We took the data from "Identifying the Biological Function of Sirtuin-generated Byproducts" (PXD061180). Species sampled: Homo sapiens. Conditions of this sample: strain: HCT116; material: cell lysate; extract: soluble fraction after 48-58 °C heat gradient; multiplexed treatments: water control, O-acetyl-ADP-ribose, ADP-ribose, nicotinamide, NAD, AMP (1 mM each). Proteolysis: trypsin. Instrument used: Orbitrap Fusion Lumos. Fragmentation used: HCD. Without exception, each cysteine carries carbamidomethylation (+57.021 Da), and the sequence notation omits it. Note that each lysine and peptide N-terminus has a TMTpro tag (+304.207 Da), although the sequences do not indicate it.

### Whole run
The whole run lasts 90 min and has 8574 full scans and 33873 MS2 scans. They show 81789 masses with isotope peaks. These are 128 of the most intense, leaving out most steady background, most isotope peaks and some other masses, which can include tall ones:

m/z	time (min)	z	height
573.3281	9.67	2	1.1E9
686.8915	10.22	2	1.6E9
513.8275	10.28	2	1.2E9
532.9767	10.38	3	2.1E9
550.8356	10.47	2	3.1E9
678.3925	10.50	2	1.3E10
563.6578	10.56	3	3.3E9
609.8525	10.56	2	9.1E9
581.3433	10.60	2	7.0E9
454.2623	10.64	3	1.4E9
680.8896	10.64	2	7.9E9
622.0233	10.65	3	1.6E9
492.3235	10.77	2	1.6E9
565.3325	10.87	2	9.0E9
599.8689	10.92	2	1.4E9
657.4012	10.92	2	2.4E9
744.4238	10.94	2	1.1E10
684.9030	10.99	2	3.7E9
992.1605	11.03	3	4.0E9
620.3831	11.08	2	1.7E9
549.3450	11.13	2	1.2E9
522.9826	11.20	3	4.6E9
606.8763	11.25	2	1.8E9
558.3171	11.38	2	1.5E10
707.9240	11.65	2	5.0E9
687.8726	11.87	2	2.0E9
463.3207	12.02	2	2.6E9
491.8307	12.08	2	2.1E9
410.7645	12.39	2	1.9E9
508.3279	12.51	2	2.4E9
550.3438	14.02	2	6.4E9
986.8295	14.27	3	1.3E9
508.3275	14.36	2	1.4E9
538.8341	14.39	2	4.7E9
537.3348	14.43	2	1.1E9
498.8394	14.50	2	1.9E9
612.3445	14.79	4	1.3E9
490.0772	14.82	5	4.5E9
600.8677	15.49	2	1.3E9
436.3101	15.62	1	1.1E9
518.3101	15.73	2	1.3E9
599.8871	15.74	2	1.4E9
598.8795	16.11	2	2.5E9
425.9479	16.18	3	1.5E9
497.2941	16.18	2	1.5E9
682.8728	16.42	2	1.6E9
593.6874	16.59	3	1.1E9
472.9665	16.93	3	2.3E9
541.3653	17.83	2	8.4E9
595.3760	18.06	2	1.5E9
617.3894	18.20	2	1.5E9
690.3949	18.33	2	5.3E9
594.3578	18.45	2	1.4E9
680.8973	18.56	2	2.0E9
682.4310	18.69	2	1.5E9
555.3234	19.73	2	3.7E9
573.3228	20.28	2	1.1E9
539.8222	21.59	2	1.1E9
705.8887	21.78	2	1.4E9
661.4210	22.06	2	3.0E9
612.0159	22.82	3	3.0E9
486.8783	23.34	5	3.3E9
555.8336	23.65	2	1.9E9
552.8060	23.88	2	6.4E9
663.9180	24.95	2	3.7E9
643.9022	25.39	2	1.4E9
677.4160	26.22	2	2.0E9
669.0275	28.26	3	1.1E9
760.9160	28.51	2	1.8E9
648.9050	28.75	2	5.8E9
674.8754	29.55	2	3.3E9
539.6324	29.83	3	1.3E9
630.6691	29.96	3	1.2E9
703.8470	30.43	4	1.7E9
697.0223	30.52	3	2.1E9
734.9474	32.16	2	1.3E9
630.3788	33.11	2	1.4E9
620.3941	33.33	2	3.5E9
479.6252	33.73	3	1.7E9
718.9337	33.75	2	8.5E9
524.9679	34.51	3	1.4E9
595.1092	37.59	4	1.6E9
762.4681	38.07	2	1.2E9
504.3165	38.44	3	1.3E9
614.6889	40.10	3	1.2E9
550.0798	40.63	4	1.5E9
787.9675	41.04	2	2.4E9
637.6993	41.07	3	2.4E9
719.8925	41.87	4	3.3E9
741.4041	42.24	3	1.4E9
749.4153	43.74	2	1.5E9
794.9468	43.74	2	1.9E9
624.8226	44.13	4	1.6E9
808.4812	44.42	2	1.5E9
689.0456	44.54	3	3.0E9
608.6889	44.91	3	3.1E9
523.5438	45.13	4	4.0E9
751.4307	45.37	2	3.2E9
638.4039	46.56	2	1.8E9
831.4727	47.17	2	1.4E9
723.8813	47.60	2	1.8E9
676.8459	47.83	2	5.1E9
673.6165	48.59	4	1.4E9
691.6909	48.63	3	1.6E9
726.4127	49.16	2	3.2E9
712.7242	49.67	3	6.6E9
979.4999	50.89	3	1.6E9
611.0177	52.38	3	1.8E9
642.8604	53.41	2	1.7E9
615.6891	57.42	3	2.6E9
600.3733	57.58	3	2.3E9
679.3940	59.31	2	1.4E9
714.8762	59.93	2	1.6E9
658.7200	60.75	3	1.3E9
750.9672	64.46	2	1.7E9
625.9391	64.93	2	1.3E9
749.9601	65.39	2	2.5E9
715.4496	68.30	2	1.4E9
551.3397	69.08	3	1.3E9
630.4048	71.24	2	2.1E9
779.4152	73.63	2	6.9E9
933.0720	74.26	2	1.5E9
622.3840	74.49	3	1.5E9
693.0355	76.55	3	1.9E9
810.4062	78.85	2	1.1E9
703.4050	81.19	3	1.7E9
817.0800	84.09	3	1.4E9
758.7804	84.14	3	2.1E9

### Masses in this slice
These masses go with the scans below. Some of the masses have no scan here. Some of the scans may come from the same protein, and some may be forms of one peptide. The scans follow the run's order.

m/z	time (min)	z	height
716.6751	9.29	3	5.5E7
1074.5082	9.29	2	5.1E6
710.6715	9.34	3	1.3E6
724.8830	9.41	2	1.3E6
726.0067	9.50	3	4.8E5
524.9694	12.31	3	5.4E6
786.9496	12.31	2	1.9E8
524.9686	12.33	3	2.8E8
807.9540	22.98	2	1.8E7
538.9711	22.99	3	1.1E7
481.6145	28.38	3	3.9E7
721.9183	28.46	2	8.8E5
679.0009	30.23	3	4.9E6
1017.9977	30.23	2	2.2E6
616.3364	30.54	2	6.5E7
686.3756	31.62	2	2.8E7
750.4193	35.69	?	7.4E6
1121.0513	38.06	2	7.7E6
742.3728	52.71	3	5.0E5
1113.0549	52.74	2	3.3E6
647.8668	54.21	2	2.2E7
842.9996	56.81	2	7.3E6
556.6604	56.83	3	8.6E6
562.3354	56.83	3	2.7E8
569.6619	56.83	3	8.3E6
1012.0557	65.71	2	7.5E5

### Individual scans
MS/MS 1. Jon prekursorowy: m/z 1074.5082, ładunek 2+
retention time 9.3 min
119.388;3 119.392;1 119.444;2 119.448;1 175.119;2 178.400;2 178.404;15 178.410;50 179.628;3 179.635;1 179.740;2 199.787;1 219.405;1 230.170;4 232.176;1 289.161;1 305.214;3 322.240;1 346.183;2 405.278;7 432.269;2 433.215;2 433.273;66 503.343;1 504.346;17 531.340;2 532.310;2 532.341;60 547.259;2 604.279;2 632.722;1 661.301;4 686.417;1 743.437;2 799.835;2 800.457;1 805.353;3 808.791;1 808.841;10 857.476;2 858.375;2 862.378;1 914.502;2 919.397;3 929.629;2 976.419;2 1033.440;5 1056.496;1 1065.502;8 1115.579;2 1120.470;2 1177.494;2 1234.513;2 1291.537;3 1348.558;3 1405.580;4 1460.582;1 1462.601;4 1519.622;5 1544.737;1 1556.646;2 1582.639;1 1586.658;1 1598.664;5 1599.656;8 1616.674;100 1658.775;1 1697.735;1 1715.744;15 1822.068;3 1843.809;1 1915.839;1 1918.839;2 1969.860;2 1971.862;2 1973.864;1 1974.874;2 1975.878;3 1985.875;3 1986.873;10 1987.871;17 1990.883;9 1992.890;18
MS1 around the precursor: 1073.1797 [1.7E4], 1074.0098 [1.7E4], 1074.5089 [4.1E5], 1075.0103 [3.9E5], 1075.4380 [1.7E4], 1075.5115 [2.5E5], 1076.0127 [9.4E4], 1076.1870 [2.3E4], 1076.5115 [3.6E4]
Sequence: QVPGGGGGGGSGGGGGSGGGGSGGGR 99%
Fragment assignments:
y1 175.119
y3 289.161
intact tag 305.214
y4 346.183
a1 405.278
y5 433.215
b1 433.273
a2 504.346
b2 532.341
y7 547.259
y8 604.279
y9 661.301
b4 686.417
b5 743.437
y24-H2O(2+) 799.835
b6 800.457
y11 805.353
y24(2+) 808.841
b7 857.476
y25(2+) 858.375
y12 862.378
b8 914.502
y13 919.397
y14 976.419
y15 1033.440
p-H2O(2+) 1065.502
b11 1115.579
y16 1120.470
y17 1177.494
y18 1234.513
y19 1291.537
y20 1348.558
y21 1405.580
y22 1462.601
y23 1519.622
b18 1544.737
y24-H2O 1598.664
y24-NH3 1599.656
y24 1616.674
b20 1658.775
y25-H2O 1697.735
y25 1715.744

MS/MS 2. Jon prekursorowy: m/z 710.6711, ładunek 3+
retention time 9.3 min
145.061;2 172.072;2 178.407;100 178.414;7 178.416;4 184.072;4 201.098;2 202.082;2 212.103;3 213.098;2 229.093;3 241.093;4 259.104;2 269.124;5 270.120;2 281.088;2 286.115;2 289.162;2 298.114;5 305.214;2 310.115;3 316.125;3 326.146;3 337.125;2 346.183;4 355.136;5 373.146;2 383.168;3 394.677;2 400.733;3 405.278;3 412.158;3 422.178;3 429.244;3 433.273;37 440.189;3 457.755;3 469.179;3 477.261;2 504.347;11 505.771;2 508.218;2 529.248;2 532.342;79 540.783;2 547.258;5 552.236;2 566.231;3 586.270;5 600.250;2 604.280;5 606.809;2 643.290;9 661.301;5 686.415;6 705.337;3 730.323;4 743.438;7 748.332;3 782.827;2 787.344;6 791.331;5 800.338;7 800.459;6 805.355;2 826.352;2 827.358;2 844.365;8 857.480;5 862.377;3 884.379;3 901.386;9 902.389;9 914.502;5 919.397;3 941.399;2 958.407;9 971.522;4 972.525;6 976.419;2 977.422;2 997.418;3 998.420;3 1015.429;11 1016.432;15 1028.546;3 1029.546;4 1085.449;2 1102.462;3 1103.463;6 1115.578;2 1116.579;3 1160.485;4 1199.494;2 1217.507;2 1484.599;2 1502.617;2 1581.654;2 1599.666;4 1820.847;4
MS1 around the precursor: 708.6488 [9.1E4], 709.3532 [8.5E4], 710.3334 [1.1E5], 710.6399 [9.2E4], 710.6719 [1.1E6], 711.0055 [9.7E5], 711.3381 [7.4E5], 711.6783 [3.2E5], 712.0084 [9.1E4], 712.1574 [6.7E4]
Sequence: no peptide assigned

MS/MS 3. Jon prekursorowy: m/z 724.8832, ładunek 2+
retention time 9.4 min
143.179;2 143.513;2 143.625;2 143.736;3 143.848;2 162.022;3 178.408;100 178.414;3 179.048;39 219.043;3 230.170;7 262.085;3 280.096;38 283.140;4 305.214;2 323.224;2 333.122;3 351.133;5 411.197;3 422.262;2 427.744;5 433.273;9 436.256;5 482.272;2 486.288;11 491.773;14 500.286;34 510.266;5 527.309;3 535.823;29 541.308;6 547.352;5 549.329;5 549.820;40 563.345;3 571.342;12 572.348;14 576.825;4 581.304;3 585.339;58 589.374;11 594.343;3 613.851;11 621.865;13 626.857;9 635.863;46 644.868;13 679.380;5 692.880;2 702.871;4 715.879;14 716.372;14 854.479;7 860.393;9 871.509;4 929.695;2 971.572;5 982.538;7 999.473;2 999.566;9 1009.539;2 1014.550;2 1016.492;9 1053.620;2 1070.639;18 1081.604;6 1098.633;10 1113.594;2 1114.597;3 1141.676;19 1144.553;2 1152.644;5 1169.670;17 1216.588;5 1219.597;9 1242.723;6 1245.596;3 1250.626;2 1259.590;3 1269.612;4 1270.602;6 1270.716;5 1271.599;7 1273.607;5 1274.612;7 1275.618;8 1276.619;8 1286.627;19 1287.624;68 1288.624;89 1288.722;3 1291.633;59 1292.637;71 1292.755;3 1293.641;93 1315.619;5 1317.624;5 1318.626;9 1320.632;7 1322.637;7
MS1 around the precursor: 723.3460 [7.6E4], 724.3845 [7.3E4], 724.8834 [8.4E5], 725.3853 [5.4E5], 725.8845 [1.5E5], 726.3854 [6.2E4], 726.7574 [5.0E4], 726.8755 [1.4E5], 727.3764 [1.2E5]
Sequence: QRPGQQVATC 99%
Fragment assignments:
y1 179.048
y2-H2O 262.085
y2 280.096
int PGQ 283.140
intact tag 305.214
y3-H2O 333.122
y3 351.133
int PGQQ 411.197
b5-NH3(2+) 427.744
b1 433.273
b5(2+) 436.256
b6-NH3(2+) 491.773
b6(2+) 500.286
int PGQQV 510.266
b7-NH3(2+) 541.308
b7(2+) 549.820
b2-NH3 572.348
b8-NH3(2+) 576.825
int PGQQVA 581.304
b8(2+) 585.339
b2 589.374
b9-H2O(2+) 626.857
b9(2+) 635.863
p-H2O(2+) 715.879
p-NH3(2+) 716.372
b5-NH3 854.479
y8 860.393
b5 871.509
a6 971.572
b6-NH3 982.538
y9-NH3 999.473
b6 999.566
y9 1016.492
a7 1070.639
b7-NH3 1081.604
b7 1098.633
a8 1141.676
b8-NH3 1152.644
b8 1169.670
a9 1242.723
b9 1270.716

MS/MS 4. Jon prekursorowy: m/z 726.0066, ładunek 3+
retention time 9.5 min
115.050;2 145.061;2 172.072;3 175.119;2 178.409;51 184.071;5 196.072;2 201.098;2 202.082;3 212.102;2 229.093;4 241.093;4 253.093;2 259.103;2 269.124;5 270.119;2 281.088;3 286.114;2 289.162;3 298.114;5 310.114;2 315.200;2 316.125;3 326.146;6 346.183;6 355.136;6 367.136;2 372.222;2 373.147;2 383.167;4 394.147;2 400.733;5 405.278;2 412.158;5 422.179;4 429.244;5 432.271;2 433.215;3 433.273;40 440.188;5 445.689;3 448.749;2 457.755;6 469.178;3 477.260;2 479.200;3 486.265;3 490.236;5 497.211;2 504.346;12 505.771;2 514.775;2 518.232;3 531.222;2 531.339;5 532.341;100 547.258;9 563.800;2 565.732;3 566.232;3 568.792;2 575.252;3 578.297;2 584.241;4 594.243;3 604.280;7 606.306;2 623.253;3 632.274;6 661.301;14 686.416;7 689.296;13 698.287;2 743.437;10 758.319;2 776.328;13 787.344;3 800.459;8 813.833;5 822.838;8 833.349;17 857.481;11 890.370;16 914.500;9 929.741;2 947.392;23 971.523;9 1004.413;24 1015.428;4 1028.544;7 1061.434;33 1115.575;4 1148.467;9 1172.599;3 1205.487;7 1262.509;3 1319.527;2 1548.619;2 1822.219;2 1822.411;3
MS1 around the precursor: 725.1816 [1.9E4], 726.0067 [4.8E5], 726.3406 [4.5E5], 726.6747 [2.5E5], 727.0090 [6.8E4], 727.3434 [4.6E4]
Relative to scan 1, the neutral mass is about 28.00 Da heavier. Shared peaks include that scan's b11, y1, y3, y4, y5, y7, y8 and y9. Moved by the same mass: that scan's y11 to 833.349, y12 to 890.370, y13 to 947.392, y14 to 1004.413, y15 to 1061.434.
Sequence: QVPGGGGGGGSGGGGGS(fo)GGGGSGGGR 85%
Fragment assignments:
int GG 115.050
int GS 145.061
int GGG 172.072
y1 175.119
int GGS-H2O 184.071
int GGS 202.082
int PGG 212.102
int GGGG 229.093
int GGGS 259.103
int PGGG 269.124
y3 289.162
int PGGGG 326.146
y4 346.183
int PGGGGG 383.167
a1 405.278
y5 433.215
b1 433.273
y12(2+) 445.689
y6 490.236
a2 504.346
y15(2+) 531.222
b2 532.341
y7 547.258
y16-H2O(2+) 565.732
y16-H2O(2+) isotope 566.232
y17-H2O(2+) 594.243
y8 604.280
y9 661.301
b4 686.416
b5 743.437
y10-H2O 758.319
y10 776.328
b6 800.459
y24-H2O(2+) 813.833
y24(2+) 822.838
y11 833.349
b7 857.481
y12 890.370
b8 914.500
y13 947.392
b9 971.523
y14 1004.413
b10 1028.544
y15 1061.434
b11 1115.575
y16 1148.467
b12 1172.599
y17 1205.487
y18 1262.509
y19 1319.527

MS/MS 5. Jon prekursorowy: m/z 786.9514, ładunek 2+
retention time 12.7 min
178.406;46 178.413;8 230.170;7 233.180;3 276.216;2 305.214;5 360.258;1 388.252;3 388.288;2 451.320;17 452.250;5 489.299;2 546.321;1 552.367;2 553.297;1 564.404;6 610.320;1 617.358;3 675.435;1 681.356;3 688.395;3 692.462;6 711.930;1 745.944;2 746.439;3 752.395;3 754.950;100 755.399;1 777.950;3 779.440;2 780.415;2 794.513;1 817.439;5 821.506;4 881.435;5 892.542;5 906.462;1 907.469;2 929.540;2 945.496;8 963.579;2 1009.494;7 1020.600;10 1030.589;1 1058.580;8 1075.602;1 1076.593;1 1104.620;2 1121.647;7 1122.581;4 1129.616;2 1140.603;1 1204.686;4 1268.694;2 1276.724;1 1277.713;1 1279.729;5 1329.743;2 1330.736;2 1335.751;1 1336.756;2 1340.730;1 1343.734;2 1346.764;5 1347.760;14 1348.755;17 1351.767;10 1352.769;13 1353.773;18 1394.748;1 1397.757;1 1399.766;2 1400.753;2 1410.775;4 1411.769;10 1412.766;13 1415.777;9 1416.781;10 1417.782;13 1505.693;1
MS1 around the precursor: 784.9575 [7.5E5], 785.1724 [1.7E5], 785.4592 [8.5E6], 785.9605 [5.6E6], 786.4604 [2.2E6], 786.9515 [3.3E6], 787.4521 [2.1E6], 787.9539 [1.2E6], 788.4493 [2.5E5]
Sequence: M(ox)TGAAEQIK 99%
Fragment assignments:
intact tag 305.214
y1 451.320
b1 452.250
b2-CH4SO 489.299
b3-CH4SO 546.321
b2 553.297
y2 564.404
b3 610.320
b4-CH4SO 617.358
y3-NH3 675.435
b4 681.356
b5-CH4SO 688.395
y3 692.462
b5 752.395
p-CH4SO(2+) 754.950
p-H2O(2+) 777.950
b6-CH4SO 817.439
y4 821.506
b6 881.435
y5 892.542
b7-CH4SO 945.496
y6 963.579
b7 1009.494
y7 1020.600
b8-CH4SO 1058.580
y8-NH3 1104.620
y8 1121.647
b8 1122.581

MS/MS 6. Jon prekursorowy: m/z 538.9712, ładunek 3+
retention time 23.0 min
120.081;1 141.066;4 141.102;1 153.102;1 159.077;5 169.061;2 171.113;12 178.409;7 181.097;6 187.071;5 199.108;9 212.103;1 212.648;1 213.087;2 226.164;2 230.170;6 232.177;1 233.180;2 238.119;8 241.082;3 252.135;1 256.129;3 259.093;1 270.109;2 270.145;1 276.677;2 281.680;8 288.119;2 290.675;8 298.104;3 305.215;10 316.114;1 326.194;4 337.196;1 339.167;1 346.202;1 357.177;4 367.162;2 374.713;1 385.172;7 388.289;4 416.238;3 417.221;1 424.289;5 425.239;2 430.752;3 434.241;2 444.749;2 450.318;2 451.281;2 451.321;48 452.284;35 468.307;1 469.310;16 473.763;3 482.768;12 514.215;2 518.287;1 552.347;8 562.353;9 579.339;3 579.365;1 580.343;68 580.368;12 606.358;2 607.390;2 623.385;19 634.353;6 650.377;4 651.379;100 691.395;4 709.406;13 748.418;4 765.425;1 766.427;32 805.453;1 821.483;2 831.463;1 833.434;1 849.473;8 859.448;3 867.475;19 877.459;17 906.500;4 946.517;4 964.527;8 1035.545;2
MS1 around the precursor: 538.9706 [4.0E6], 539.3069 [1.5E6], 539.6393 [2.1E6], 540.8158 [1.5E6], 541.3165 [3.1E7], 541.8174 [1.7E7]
Sequence: FQAPTGEEK 99%
Fragment assignments:
immonium F 120.081
int TG-H2O 141.066
int TG 159.077
int GE-H2O 169.061
int PT-CO 171.113
int PT-H2O 181.097
int GE 187.071
int PT 199.108
y1(2+) 226.164
int PTG-H2O 238.119
int EE-H2O 241.082
int APT-H2O 252.135
int PTG 256.129
int EE 259.093
int TGE-H2O 270.109
int APT 270.145
y2-H2O(2+) 281.680
int TGE 288.119
int GEE-H2O 298.104
intact tag 305.215
int GEE 316.114
y3-H2O(2+) 346.202
y4-H2O(2+) 374.713
int PTGE 385.172
a1 424.289
y5-H2O(2+) 425.239
y5(2+) 434.241
y1 451.321
b1 452.284
y6-H2O(2+) 473.763
y6(2+) 482.768
int PTGEE 514.215
y7(2+) 518.287
a2 552.347
y2-H2O 562.353
b2 580.343
y2 580.368
a3 623.385
b3-NH3 634.353
b3 651.379
y3-H2O 691.395
y3 709.406
y4-H2O 748.418
y4 766.427
a5 821.483
b5-H2O 831.463
b5 849.473
y5 867.475
b6 906.500
y6-H2O 946.517
y6 964.527
b7 1035.545

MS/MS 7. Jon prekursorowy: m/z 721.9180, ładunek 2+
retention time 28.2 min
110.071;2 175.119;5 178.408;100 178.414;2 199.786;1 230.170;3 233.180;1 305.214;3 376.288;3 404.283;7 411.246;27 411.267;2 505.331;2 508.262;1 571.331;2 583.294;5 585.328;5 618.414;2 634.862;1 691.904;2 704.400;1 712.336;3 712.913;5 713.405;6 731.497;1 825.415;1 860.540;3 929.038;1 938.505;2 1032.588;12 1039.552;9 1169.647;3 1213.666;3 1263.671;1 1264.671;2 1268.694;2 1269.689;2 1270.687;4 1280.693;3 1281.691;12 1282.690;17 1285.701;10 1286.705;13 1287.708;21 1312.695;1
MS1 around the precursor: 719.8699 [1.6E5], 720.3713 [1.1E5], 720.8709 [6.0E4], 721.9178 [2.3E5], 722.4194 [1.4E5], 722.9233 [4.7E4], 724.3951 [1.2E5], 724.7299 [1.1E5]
Sequence: VTLLEGDHVR 99%
Fragment assignments:
immonium H 110.071
y1 175.119
intact tag 305.214
a1 376.288
b1 404.283
y3 411.246
b2 505.331
y4-H2O 508.262
y5 583.294
b8(2+) 585.328
b3 618.414
b9(2+) 634.862
y6 712.336
p-H2O(2+) 712.913
p-NH3(2+) 713.405
b4 731.497
y7 825.415
b5 860.540
y8 938.505
b7 1032.588
y9 1039.552
b8 1169.647

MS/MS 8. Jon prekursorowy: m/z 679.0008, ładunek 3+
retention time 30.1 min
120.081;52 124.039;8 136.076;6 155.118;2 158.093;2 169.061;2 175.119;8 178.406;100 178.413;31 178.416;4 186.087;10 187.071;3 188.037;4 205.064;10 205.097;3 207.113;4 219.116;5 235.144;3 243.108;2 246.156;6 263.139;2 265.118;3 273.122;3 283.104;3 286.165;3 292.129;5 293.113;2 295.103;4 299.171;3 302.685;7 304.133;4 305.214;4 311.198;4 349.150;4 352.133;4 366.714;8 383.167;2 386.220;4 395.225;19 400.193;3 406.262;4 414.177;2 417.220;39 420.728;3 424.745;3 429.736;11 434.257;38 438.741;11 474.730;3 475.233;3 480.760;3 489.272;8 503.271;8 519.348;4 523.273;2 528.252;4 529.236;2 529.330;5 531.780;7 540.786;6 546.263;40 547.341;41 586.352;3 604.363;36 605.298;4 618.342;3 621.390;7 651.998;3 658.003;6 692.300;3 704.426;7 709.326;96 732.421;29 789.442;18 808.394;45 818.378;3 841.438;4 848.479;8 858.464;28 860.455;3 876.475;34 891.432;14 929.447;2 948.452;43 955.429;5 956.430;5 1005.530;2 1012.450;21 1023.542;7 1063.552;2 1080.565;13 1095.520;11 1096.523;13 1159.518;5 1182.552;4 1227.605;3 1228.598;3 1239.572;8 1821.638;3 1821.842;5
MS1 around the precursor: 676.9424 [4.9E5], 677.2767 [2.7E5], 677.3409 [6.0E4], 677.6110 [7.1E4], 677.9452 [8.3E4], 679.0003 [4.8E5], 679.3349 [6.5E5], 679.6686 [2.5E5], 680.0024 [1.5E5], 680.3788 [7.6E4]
Sequence: ELGQGSFGM(ox)VYEGNAR 99%
Fragment assignments:
immonium F 120.081
immonium Y 136.076
y1-NH3 158.093
int EG-H2O 169.061
y1 175.119
int GQ 186.087
int EG 187.071
int GM(ox) 205.064
int FG 205.097
int VY-CO 235.144
int GQG 243.108
y2 246.156
int VY 263.139
int YE-CO 265.118
int GSF 292.129
int YE 293.113
int LGQ 299.171
int GM(ox)V 304.133
intact tag 305.214
int GSFG 349.150
int FGM(ox) 352.133
y4-NH3 400.193
a1 406.262
y4 417.220
b1 434.257
a2 519.348
y5-H2O 528.252
y5-NH3 529.236
b2-H2O 529.330
y5 546.263
b2 547.341
b3-H2O 586.352
b3 604.363
y6-NH3 692.300
a4 704.426
y6 709.326
b4 732.421
b5 789.442
y7 808.394
a6 848.479
b6-H2O 858.464
b6 876.475
y8-CH4SO 891.432
y9-CH4SO 948.452
y8 955.429
y8 isotope 956.430
b7-H2O 1005.530
y9 1012.450
b7 1023.542
b8 1080.565
y10-CH4SO 1095.520
y10-CH4SO isotope 1096.523
y10 1159.518
y11-CH4SO 1182.552
b9 1227.605
b9 isotope 1228.598
y12-CH4SO 1239.572

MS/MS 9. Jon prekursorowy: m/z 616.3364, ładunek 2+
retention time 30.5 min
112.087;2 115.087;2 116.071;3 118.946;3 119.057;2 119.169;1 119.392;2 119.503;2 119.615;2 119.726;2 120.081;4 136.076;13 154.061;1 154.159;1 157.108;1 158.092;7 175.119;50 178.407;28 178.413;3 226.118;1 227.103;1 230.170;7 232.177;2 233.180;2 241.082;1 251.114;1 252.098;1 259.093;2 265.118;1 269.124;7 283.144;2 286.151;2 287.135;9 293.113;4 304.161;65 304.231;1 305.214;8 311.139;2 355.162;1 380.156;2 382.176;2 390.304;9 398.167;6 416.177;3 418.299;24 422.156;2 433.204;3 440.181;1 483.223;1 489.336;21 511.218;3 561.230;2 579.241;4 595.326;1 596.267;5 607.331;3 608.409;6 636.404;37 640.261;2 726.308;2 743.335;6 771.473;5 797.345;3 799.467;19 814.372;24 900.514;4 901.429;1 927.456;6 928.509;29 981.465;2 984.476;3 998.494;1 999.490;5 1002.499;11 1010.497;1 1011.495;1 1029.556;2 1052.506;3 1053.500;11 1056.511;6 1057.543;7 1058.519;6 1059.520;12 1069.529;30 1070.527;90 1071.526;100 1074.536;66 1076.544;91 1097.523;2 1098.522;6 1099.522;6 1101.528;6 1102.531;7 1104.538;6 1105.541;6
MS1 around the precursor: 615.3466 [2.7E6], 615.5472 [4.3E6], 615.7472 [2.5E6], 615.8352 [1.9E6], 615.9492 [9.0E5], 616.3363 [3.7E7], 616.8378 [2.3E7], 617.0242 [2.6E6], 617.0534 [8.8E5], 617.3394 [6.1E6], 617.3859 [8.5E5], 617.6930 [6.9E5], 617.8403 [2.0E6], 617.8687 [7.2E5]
Sequence: IAFYEER 99%
Fragment assignments:
immonium R-NH3 112.087
immonium F 120.081
immonium Y 136.076
y1-H2O 157.108
y1-NH3 158.092
y1 175.119
y2-H2O 286.151
y2-NH3 287.135
y2 304.161
intact tag 305.214
int AFY 382.176
a1 390.304
y3-NH3 416.177
b1 418.299
int YEE 422.156
y3 433.204
int FYE 440.181
b2 489.336
int AFYE 511.218
y4-NH3 579.241
y4 596.267
p-H2O(2+) 607.331
a3 608.409
b3 636.404
y5-NH3 726.308
y5 743.335
a4 771.473
y6-NH3 797.345
b4 799.467
y6 814.372
a5 900.514
b5 928.509
a6 1029.556
b6 1057.543

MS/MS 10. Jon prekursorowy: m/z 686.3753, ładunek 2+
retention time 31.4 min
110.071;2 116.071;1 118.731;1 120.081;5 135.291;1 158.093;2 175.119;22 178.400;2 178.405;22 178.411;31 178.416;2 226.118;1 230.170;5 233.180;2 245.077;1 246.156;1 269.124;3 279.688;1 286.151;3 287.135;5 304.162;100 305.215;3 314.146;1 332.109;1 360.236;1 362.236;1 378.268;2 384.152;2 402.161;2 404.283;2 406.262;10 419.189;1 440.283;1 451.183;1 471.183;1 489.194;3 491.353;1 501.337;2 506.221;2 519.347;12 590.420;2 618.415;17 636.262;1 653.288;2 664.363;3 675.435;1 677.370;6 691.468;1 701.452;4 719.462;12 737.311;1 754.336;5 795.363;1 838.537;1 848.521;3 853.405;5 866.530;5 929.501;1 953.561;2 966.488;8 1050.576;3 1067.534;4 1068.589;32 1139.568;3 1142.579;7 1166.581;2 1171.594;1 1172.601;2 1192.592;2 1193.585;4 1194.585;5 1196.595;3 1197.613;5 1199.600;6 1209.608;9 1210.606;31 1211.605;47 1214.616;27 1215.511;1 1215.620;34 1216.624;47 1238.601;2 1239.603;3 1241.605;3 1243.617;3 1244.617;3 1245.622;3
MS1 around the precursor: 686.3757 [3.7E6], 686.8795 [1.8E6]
Sequence: TLVTFSDER 99%
Fragment assignments:
immonium F 120.081
y1-NH3 158.093
y1 175.119
int DE 245.077
y2-H2O 286.151
y2-NH3 287.135
y2 304.162
intact tag 305.215
int SDE 332.109
a1 378.268
y3-NH3 402.161
b1 406.262
y3 419.189
int TFSD 451.183
y4-NH3 489.194
a2 491.353
b2-H2O 501.337
y4 506.221
b2 519.347
a3 590.420
b3 618.415
y5-NH3 636.262
y5 653.288
p-H2O(2+) 677.370
a4 691.468
b4-H2O 701.452
b4 719.462
y6-NH3 737.311
y6 754.336
a5 838.537
b5-H2O 848.521
y7 853.405
b5 866.530
b6 953.561
y8 966.488
b7-H2O 1050.576
b7 1068.589

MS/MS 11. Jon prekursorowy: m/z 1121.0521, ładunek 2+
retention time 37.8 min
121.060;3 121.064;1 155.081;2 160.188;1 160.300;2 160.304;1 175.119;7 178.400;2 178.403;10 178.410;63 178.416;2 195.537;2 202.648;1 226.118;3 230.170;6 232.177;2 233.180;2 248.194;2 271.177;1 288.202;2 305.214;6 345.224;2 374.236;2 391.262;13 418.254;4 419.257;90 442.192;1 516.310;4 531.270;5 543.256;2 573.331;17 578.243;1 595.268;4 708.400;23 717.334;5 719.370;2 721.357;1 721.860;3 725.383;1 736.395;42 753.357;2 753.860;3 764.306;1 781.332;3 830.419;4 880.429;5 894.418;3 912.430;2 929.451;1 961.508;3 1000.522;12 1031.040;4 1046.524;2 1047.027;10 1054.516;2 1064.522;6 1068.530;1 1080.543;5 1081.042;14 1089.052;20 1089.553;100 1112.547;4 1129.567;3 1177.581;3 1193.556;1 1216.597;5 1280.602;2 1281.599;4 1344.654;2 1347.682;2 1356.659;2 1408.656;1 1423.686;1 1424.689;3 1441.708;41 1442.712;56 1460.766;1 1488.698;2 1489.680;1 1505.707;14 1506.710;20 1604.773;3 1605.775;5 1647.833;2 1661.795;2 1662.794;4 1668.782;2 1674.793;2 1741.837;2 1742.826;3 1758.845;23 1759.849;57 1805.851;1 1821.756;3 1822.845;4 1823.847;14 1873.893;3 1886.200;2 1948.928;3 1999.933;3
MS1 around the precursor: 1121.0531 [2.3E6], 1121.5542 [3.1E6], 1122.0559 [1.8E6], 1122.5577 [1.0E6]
Sequence: NPGYPQSEGLLGECM(ox)IR 99%
Fragment assignments:
y1 175.119
y2-NH3 271.177
y2 288.202
intact tag 305.214
a1 391.262
b1 419.257
int PQSE 442.192
b2 516.310
y4-CH4SO 531.270
int PGYPQ 543.256
b3 573.331
y4-NH3 578.243
y4 595.268
a4 708.400
y6-CH4SO 717.334
b4-NH3 719.370
y13-CH4SO(2+) 721.357
b4 736.395
y13(2+) 753.357
y13(2+) isotope 753.860
y6-NH3 764.306
y6 781.332
y7-CH4SO 830.419
y7 894.418
b6 961.508
y9-CH4SO 1000.522
y9 1064.522
p-CH4SO(2+) 1089.052
p-NH3(2+) 1112.547
y10-CH4SO 1129.567
b8 1177.581
y10 1193.556
b9-H2O 1216.597
y11 1280.602
y12-CH4SO 1344.654
b10 1347.682
y12 1408.656
y13-CH4SO 1441.708
y13-CH4SO isotope 1442.712
b11 1460.766
y13 1505.707
y13 isotope 1506.710
y14-CH4SO 1604.773
y15-CH4SO 1661.795
y15-CH4SO isotope 1662.794
y14 1668.782
y16-CH4SO 1758.845
y16 1822.845

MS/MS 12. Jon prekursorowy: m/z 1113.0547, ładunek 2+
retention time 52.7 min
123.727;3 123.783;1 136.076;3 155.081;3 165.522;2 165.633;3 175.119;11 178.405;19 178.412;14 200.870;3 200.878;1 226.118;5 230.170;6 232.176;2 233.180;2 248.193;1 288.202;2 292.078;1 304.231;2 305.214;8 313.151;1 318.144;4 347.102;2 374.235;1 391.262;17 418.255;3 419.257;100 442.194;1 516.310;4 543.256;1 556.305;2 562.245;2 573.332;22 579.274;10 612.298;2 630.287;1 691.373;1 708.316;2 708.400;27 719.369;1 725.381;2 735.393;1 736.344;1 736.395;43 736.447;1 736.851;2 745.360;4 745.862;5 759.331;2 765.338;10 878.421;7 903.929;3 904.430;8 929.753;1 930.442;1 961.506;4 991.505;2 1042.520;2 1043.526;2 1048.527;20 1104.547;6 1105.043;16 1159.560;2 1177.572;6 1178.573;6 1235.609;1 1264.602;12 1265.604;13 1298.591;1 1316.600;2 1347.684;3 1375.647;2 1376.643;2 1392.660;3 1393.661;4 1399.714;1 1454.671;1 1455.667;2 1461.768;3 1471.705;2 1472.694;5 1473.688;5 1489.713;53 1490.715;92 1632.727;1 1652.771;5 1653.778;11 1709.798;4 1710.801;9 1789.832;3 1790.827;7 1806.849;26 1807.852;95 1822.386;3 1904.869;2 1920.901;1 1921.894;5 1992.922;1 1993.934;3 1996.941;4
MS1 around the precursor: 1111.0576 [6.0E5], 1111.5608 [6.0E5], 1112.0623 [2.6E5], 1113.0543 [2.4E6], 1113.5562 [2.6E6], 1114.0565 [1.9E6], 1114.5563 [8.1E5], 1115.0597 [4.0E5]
Compared with scan 11, this peptide measures about 15.99 Da lighter. The peaks in common include scan 11's b2, b3, b4, b6, b8, b10, y1 and y2. Shifted by that mass: that scan's y4 to 579.274, y6 to 765.338, y7 to 878.421, y11 to 1264.602, y12 to 1392.660.
Sequence: NPGYPQSEGLLGECMIR 99%
Fragment assignments:
immonium Y 136.076
int PG 155.081
y1 175.119
int PQ 226.118
y2 288.202
int CM 292.078
intact tag 305.214
int PQS 313.151
int PGY 318.144
int GEC 347.102
a1 391.262
b1 419.257
int PQSE 442.194
b2 516.310
int PGYPQ 543.256
b3-NH3 556.305
y4-NH3 562.245
b3 573.332
y4 579.274
int PQSEGL 612.298
int PGYPQS 630.287
y5 708.316
a4 708.400
b4-NH3 719.369
b4 736.395
y13-NH3(2+) 736.851
y13(2+) 745.360
y13(2+) isotope 745.862
y6 765.338
y7 878.421
y16(2+) 903.929
b6 961.506
y8 991.505
p-NH3(2+) 1104.547
p-NH3(2+) isotope 1105.043
b8-H2O 1159.560
b8 1177.572
b8 isotope 1178.573
y11 1264.602
y11 isotope 1265.604
b10 1347.684
y12 1392.660
y12 isotope 1393.661
y13-H2O 1471.705
y13-NH3 1472.694
y13-NH3 isotope 1473.688
y13 1489.713
y13 isotope 1490.715
y14 1652.771
y15 1709.798
b14-NH3 1789.832
b14 1806.849

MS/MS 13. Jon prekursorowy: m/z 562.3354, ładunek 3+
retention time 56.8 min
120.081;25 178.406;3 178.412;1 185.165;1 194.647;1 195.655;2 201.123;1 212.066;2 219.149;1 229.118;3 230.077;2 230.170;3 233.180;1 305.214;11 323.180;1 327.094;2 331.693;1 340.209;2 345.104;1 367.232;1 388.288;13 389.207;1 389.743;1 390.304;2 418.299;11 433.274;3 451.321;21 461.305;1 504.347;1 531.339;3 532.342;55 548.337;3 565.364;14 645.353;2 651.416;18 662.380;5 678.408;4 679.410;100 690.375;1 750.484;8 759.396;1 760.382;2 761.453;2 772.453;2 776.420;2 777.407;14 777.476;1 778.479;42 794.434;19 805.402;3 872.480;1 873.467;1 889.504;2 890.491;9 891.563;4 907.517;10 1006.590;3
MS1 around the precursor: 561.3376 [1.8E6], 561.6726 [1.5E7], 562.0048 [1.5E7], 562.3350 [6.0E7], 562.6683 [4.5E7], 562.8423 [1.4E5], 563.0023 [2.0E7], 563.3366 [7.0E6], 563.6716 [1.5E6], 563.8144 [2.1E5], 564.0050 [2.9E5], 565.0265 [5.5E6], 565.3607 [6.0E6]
Sequence: INFVIDNNK 99%
Fragment assignments:
immonium F 120.081
int ID-CO 201.123
int ID 229.118
int DN 230.077
intact tag 305.214
y3-NH3(2+) 331.693
y3(2+) 340.209
y4-NH3(2+) 389.207
a1 390.304
b1 418.299
y1 451.321
a2 504.347
b2 532.342
y2-NH3 548.337
y2 565.364
a3 651.416
b3-NH3 662.380
b3 679.410
a4 750.484
b4-NH3 761.453
y4-H2O 776.420
y4-NH3 777.407
b4 778.479
y4 794.434
y5-H2O 889.504
y5-NH3 890.491
b5 891.563
y5 907.517
b6 1006.590

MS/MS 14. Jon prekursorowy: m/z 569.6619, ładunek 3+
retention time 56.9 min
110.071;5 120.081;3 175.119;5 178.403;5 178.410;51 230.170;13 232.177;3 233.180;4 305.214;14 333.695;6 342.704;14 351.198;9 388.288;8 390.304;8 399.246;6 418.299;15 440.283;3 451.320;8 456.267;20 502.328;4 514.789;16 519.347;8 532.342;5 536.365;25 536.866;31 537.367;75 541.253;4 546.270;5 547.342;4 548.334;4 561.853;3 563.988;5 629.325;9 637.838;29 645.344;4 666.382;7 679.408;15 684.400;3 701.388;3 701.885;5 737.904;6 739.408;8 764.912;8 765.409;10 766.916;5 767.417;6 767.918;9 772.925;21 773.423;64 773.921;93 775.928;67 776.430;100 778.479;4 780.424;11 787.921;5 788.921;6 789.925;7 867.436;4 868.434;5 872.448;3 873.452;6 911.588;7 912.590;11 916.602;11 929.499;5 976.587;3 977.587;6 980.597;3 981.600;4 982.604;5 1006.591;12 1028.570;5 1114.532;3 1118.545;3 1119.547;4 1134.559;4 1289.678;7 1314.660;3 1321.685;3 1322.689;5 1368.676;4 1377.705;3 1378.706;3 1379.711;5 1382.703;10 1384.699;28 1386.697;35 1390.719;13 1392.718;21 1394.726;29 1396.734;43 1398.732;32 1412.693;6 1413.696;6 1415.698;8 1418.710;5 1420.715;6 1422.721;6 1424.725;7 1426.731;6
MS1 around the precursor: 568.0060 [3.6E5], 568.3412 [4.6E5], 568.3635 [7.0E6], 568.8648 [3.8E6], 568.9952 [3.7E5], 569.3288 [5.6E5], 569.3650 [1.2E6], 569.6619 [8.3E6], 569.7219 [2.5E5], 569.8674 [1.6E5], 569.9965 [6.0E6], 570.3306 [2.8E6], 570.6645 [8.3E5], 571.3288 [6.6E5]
Sequence: no peptide assigned

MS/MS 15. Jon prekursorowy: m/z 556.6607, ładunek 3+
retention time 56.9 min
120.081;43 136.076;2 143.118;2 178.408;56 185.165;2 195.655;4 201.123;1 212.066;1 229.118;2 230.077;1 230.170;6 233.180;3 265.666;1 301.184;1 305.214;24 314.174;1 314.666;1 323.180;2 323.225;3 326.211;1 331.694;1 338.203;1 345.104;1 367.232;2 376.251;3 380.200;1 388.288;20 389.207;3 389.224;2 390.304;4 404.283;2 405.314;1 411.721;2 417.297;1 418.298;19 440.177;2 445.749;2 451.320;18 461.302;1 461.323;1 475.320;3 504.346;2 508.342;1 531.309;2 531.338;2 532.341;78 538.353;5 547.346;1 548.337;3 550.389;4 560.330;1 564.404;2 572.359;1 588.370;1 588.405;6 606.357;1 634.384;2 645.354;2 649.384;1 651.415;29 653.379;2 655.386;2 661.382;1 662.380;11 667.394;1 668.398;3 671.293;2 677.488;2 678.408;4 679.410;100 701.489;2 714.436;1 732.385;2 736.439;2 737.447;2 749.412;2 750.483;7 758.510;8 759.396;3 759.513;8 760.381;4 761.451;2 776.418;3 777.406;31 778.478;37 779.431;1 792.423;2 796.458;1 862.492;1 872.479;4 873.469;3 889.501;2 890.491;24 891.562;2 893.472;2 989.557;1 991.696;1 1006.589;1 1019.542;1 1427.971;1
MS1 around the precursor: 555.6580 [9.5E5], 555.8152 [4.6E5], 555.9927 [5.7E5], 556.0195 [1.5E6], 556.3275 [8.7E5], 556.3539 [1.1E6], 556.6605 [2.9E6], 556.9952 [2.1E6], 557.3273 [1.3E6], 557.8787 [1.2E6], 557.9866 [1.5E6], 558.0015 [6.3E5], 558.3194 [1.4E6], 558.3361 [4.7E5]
Against scan 13, this peptide measures about 17.02 Da lighter. Recurring here: scan 13's b1, b2, b3, b4, b5, b6 and y1. Shifted by that mass, divided by the ion's charge: scan 13's y2 to 548.337, y3(2+) to 331.694, y4 to 777.406, y5 to 890.491.
Sequence: INFVIDNN(-nh3)K 70% or INFVIDN(-nh3)NK 5%
The site of the modification is ambiguous.
Fragment assignments (top candidate):
immonium F 120.081
int ID-CO 201.123
int NN(-nh3) 212.066
int ID 229.118
int DN 230.077
intact tag 305.214
y3-NH3(2+) 323.180
y3(2+) 331.694
y4-H2O(2+) 380.200
y4(2+) 389.207
a1 390.304
b1 418.298
int IDNN(-nh3) 440.177
y5(2+) 445.749
y1 451.320
a2 504.346
y2-NH3 531.309
b2 532.341
y2 548.337
y3-NH3 645.354
a3 651.415
y3 662.380
b3 679.410
a4 750.483
y4-H2O 759.396
y4-NH3 760.381
b4-NH3 761.451
y4 777.406
b4 778.478
y5-H2O 872.479
y5-NH3 873.469
y5 890.491
b5 891.562
y6 989.557
b6 1006.589

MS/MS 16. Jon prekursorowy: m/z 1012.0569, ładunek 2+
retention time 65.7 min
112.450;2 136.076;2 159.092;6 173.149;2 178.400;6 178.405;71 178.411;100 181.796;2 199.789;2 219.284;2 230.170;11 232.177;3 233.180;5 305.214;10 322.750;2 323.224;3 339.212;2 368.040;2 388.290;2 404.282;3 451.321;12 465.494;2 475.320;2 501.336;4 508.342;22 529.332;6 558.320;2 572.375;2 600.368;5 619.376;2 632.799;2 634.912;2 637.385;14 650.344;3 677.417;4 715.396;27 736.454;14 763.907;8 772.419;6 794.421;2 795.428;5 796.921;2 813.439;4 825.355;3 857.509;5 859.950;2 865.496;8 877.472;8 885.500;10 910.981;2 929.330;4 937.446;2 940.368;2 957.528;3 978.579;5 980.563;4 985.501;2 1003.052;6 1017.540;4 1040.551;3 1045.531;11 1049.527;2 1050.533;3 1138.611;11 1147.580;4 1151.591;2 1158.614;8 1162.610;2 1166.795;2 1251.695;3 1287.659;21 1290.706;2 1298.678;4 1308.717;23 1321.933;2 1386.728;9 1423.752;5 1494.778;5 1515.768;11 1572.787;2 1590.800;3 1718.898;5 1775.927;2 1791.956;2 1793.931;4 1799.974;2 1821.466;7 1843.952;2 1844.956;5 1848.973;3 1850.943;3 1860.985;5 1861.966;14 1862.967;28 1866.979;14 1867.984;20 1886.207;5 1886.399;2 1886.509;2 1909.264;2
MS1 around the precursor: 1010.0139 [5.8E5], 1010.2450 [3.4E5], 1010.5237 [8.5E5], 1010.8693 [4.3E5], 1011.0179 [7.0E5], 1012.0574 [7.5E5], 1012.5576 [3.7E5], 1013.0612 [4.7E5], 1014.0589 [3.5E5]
Sequence: E(-h2o)IADGLCLEVEGK 85%
Fragment assignments:
intact tag 305.214
y1 451.321
a2 501.336
y2 508.342
b2 529.332
a3 572.375
b3 600.368
y3-H2O 619.376
y3 637.385
b4 715.396
y4 736.454
b5 772.419
y12-H2O(2+) 795.428
a6 857.509
y5 865.496
b6 885.500
y6 978.579
p-H2O(2+) 1003.052
a7 1017.540
b7 1045.531
y7 1138.611
b8 1158.614
y8 1251.695
b9 1287.659
y9-H2O 1290.706
y9 1308.717
b10 1386.728
y10 1423.752
y11 1494.778
b11 1515.768
b12 1572.787

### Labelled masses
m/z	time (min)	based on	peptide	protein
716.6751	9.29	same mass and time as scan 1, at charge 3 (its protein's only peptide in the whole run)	QVPGGGGGGGSGGGGGSGGGGSGGGR	SRP68 (rests on one peptide)
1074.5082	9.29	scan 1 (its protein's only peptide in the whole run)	QVPGGGGGGGSGGGGGSGGGGSGGGR	SRP68 (rests on one peptide)
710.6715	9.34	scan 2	unknown	-
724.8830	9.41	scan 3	QRPGQQVATC	CSDE1
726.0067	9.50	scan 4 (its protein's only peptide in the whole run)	QVPGGGGGGGSGGGGGS(fo)GGGGSGGGR	SRP68 (rests on one peptide)
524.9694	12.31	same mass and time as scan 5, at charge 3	M(ox)TGAAEQIK	TPT1 (or a close relative)
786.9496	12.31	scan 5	M(ox)TGAAEQIK	TPT1 (or a close relative)
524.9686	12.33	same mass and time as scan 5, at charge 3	M(ox)TGAAEQIK	TPT1 (or a close relative)
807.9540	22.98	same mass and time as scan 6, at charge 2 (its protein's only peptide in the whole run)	FQAPTGEEK	PLEKHO2 (rests on one peptide)
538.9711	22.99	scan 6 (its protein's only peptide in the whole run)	FQAPTGEEK	PLEKHO2 (rests on one peptide)
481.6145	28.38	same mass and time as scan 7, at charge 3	VTLLEGDHVR	CSDE1
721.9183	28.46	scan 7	VTLLEGDHVR	CSDE1
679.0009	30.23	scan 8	ELGQGSFGM(ox)VYEGNAR	INSR
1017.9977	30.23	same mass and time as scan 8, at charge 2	ELGQGSFGM(ox)VYEGNAR	INSR
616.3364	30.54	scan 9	IAFYEER	CBX5 (or a close relative)
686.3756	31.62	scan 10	TLVTFSDER	INSR
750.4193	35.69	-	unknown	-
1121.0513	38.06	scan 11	NPGYPQSEGLLGECM(ox)IR	SH3GL1
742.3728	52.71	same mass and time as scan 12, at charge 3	NPGYPQSEGLLGECMIR	SH3GL1
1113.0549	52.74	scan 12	NPGYPQSEGLLGECMIR	SH3GL1
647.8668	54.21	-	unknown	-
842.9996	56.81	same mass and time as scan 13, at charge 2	INFVIDNNK	CSDE1
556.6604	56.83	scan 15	INFVIDNN(-nh3)K (uncertain)	CSDE1, if the peptide is right
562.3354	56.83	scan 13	INFVIDNNK	CSDE1
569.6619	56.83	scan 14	unknown	-
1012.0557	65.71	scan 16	E(-h2o)IADGLCLEVEGK	TPT1

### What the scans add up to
- Scans 3, 7 and 13: 3 peptides of Cold shock domain-containing protein E1 (CSDE1, O75534). These scans cover residues 158-166, 308-317 and 497-506 of its 798 residues. Scan 15 may belong here too.
- Scans 5 and 16: 2 peptides of Translationally-controlled tumor protein (TPT1, P13693). These scans cover residues 22-34 and 115-123 of its 172 residues. 1 of the peptides could also come from a close relative.
- Scans 8 and 10: 2 peptides of Insulin receptor (INSR, P06213). These scans cover residues 595-603 and 1028-1043 of its 1382 residues.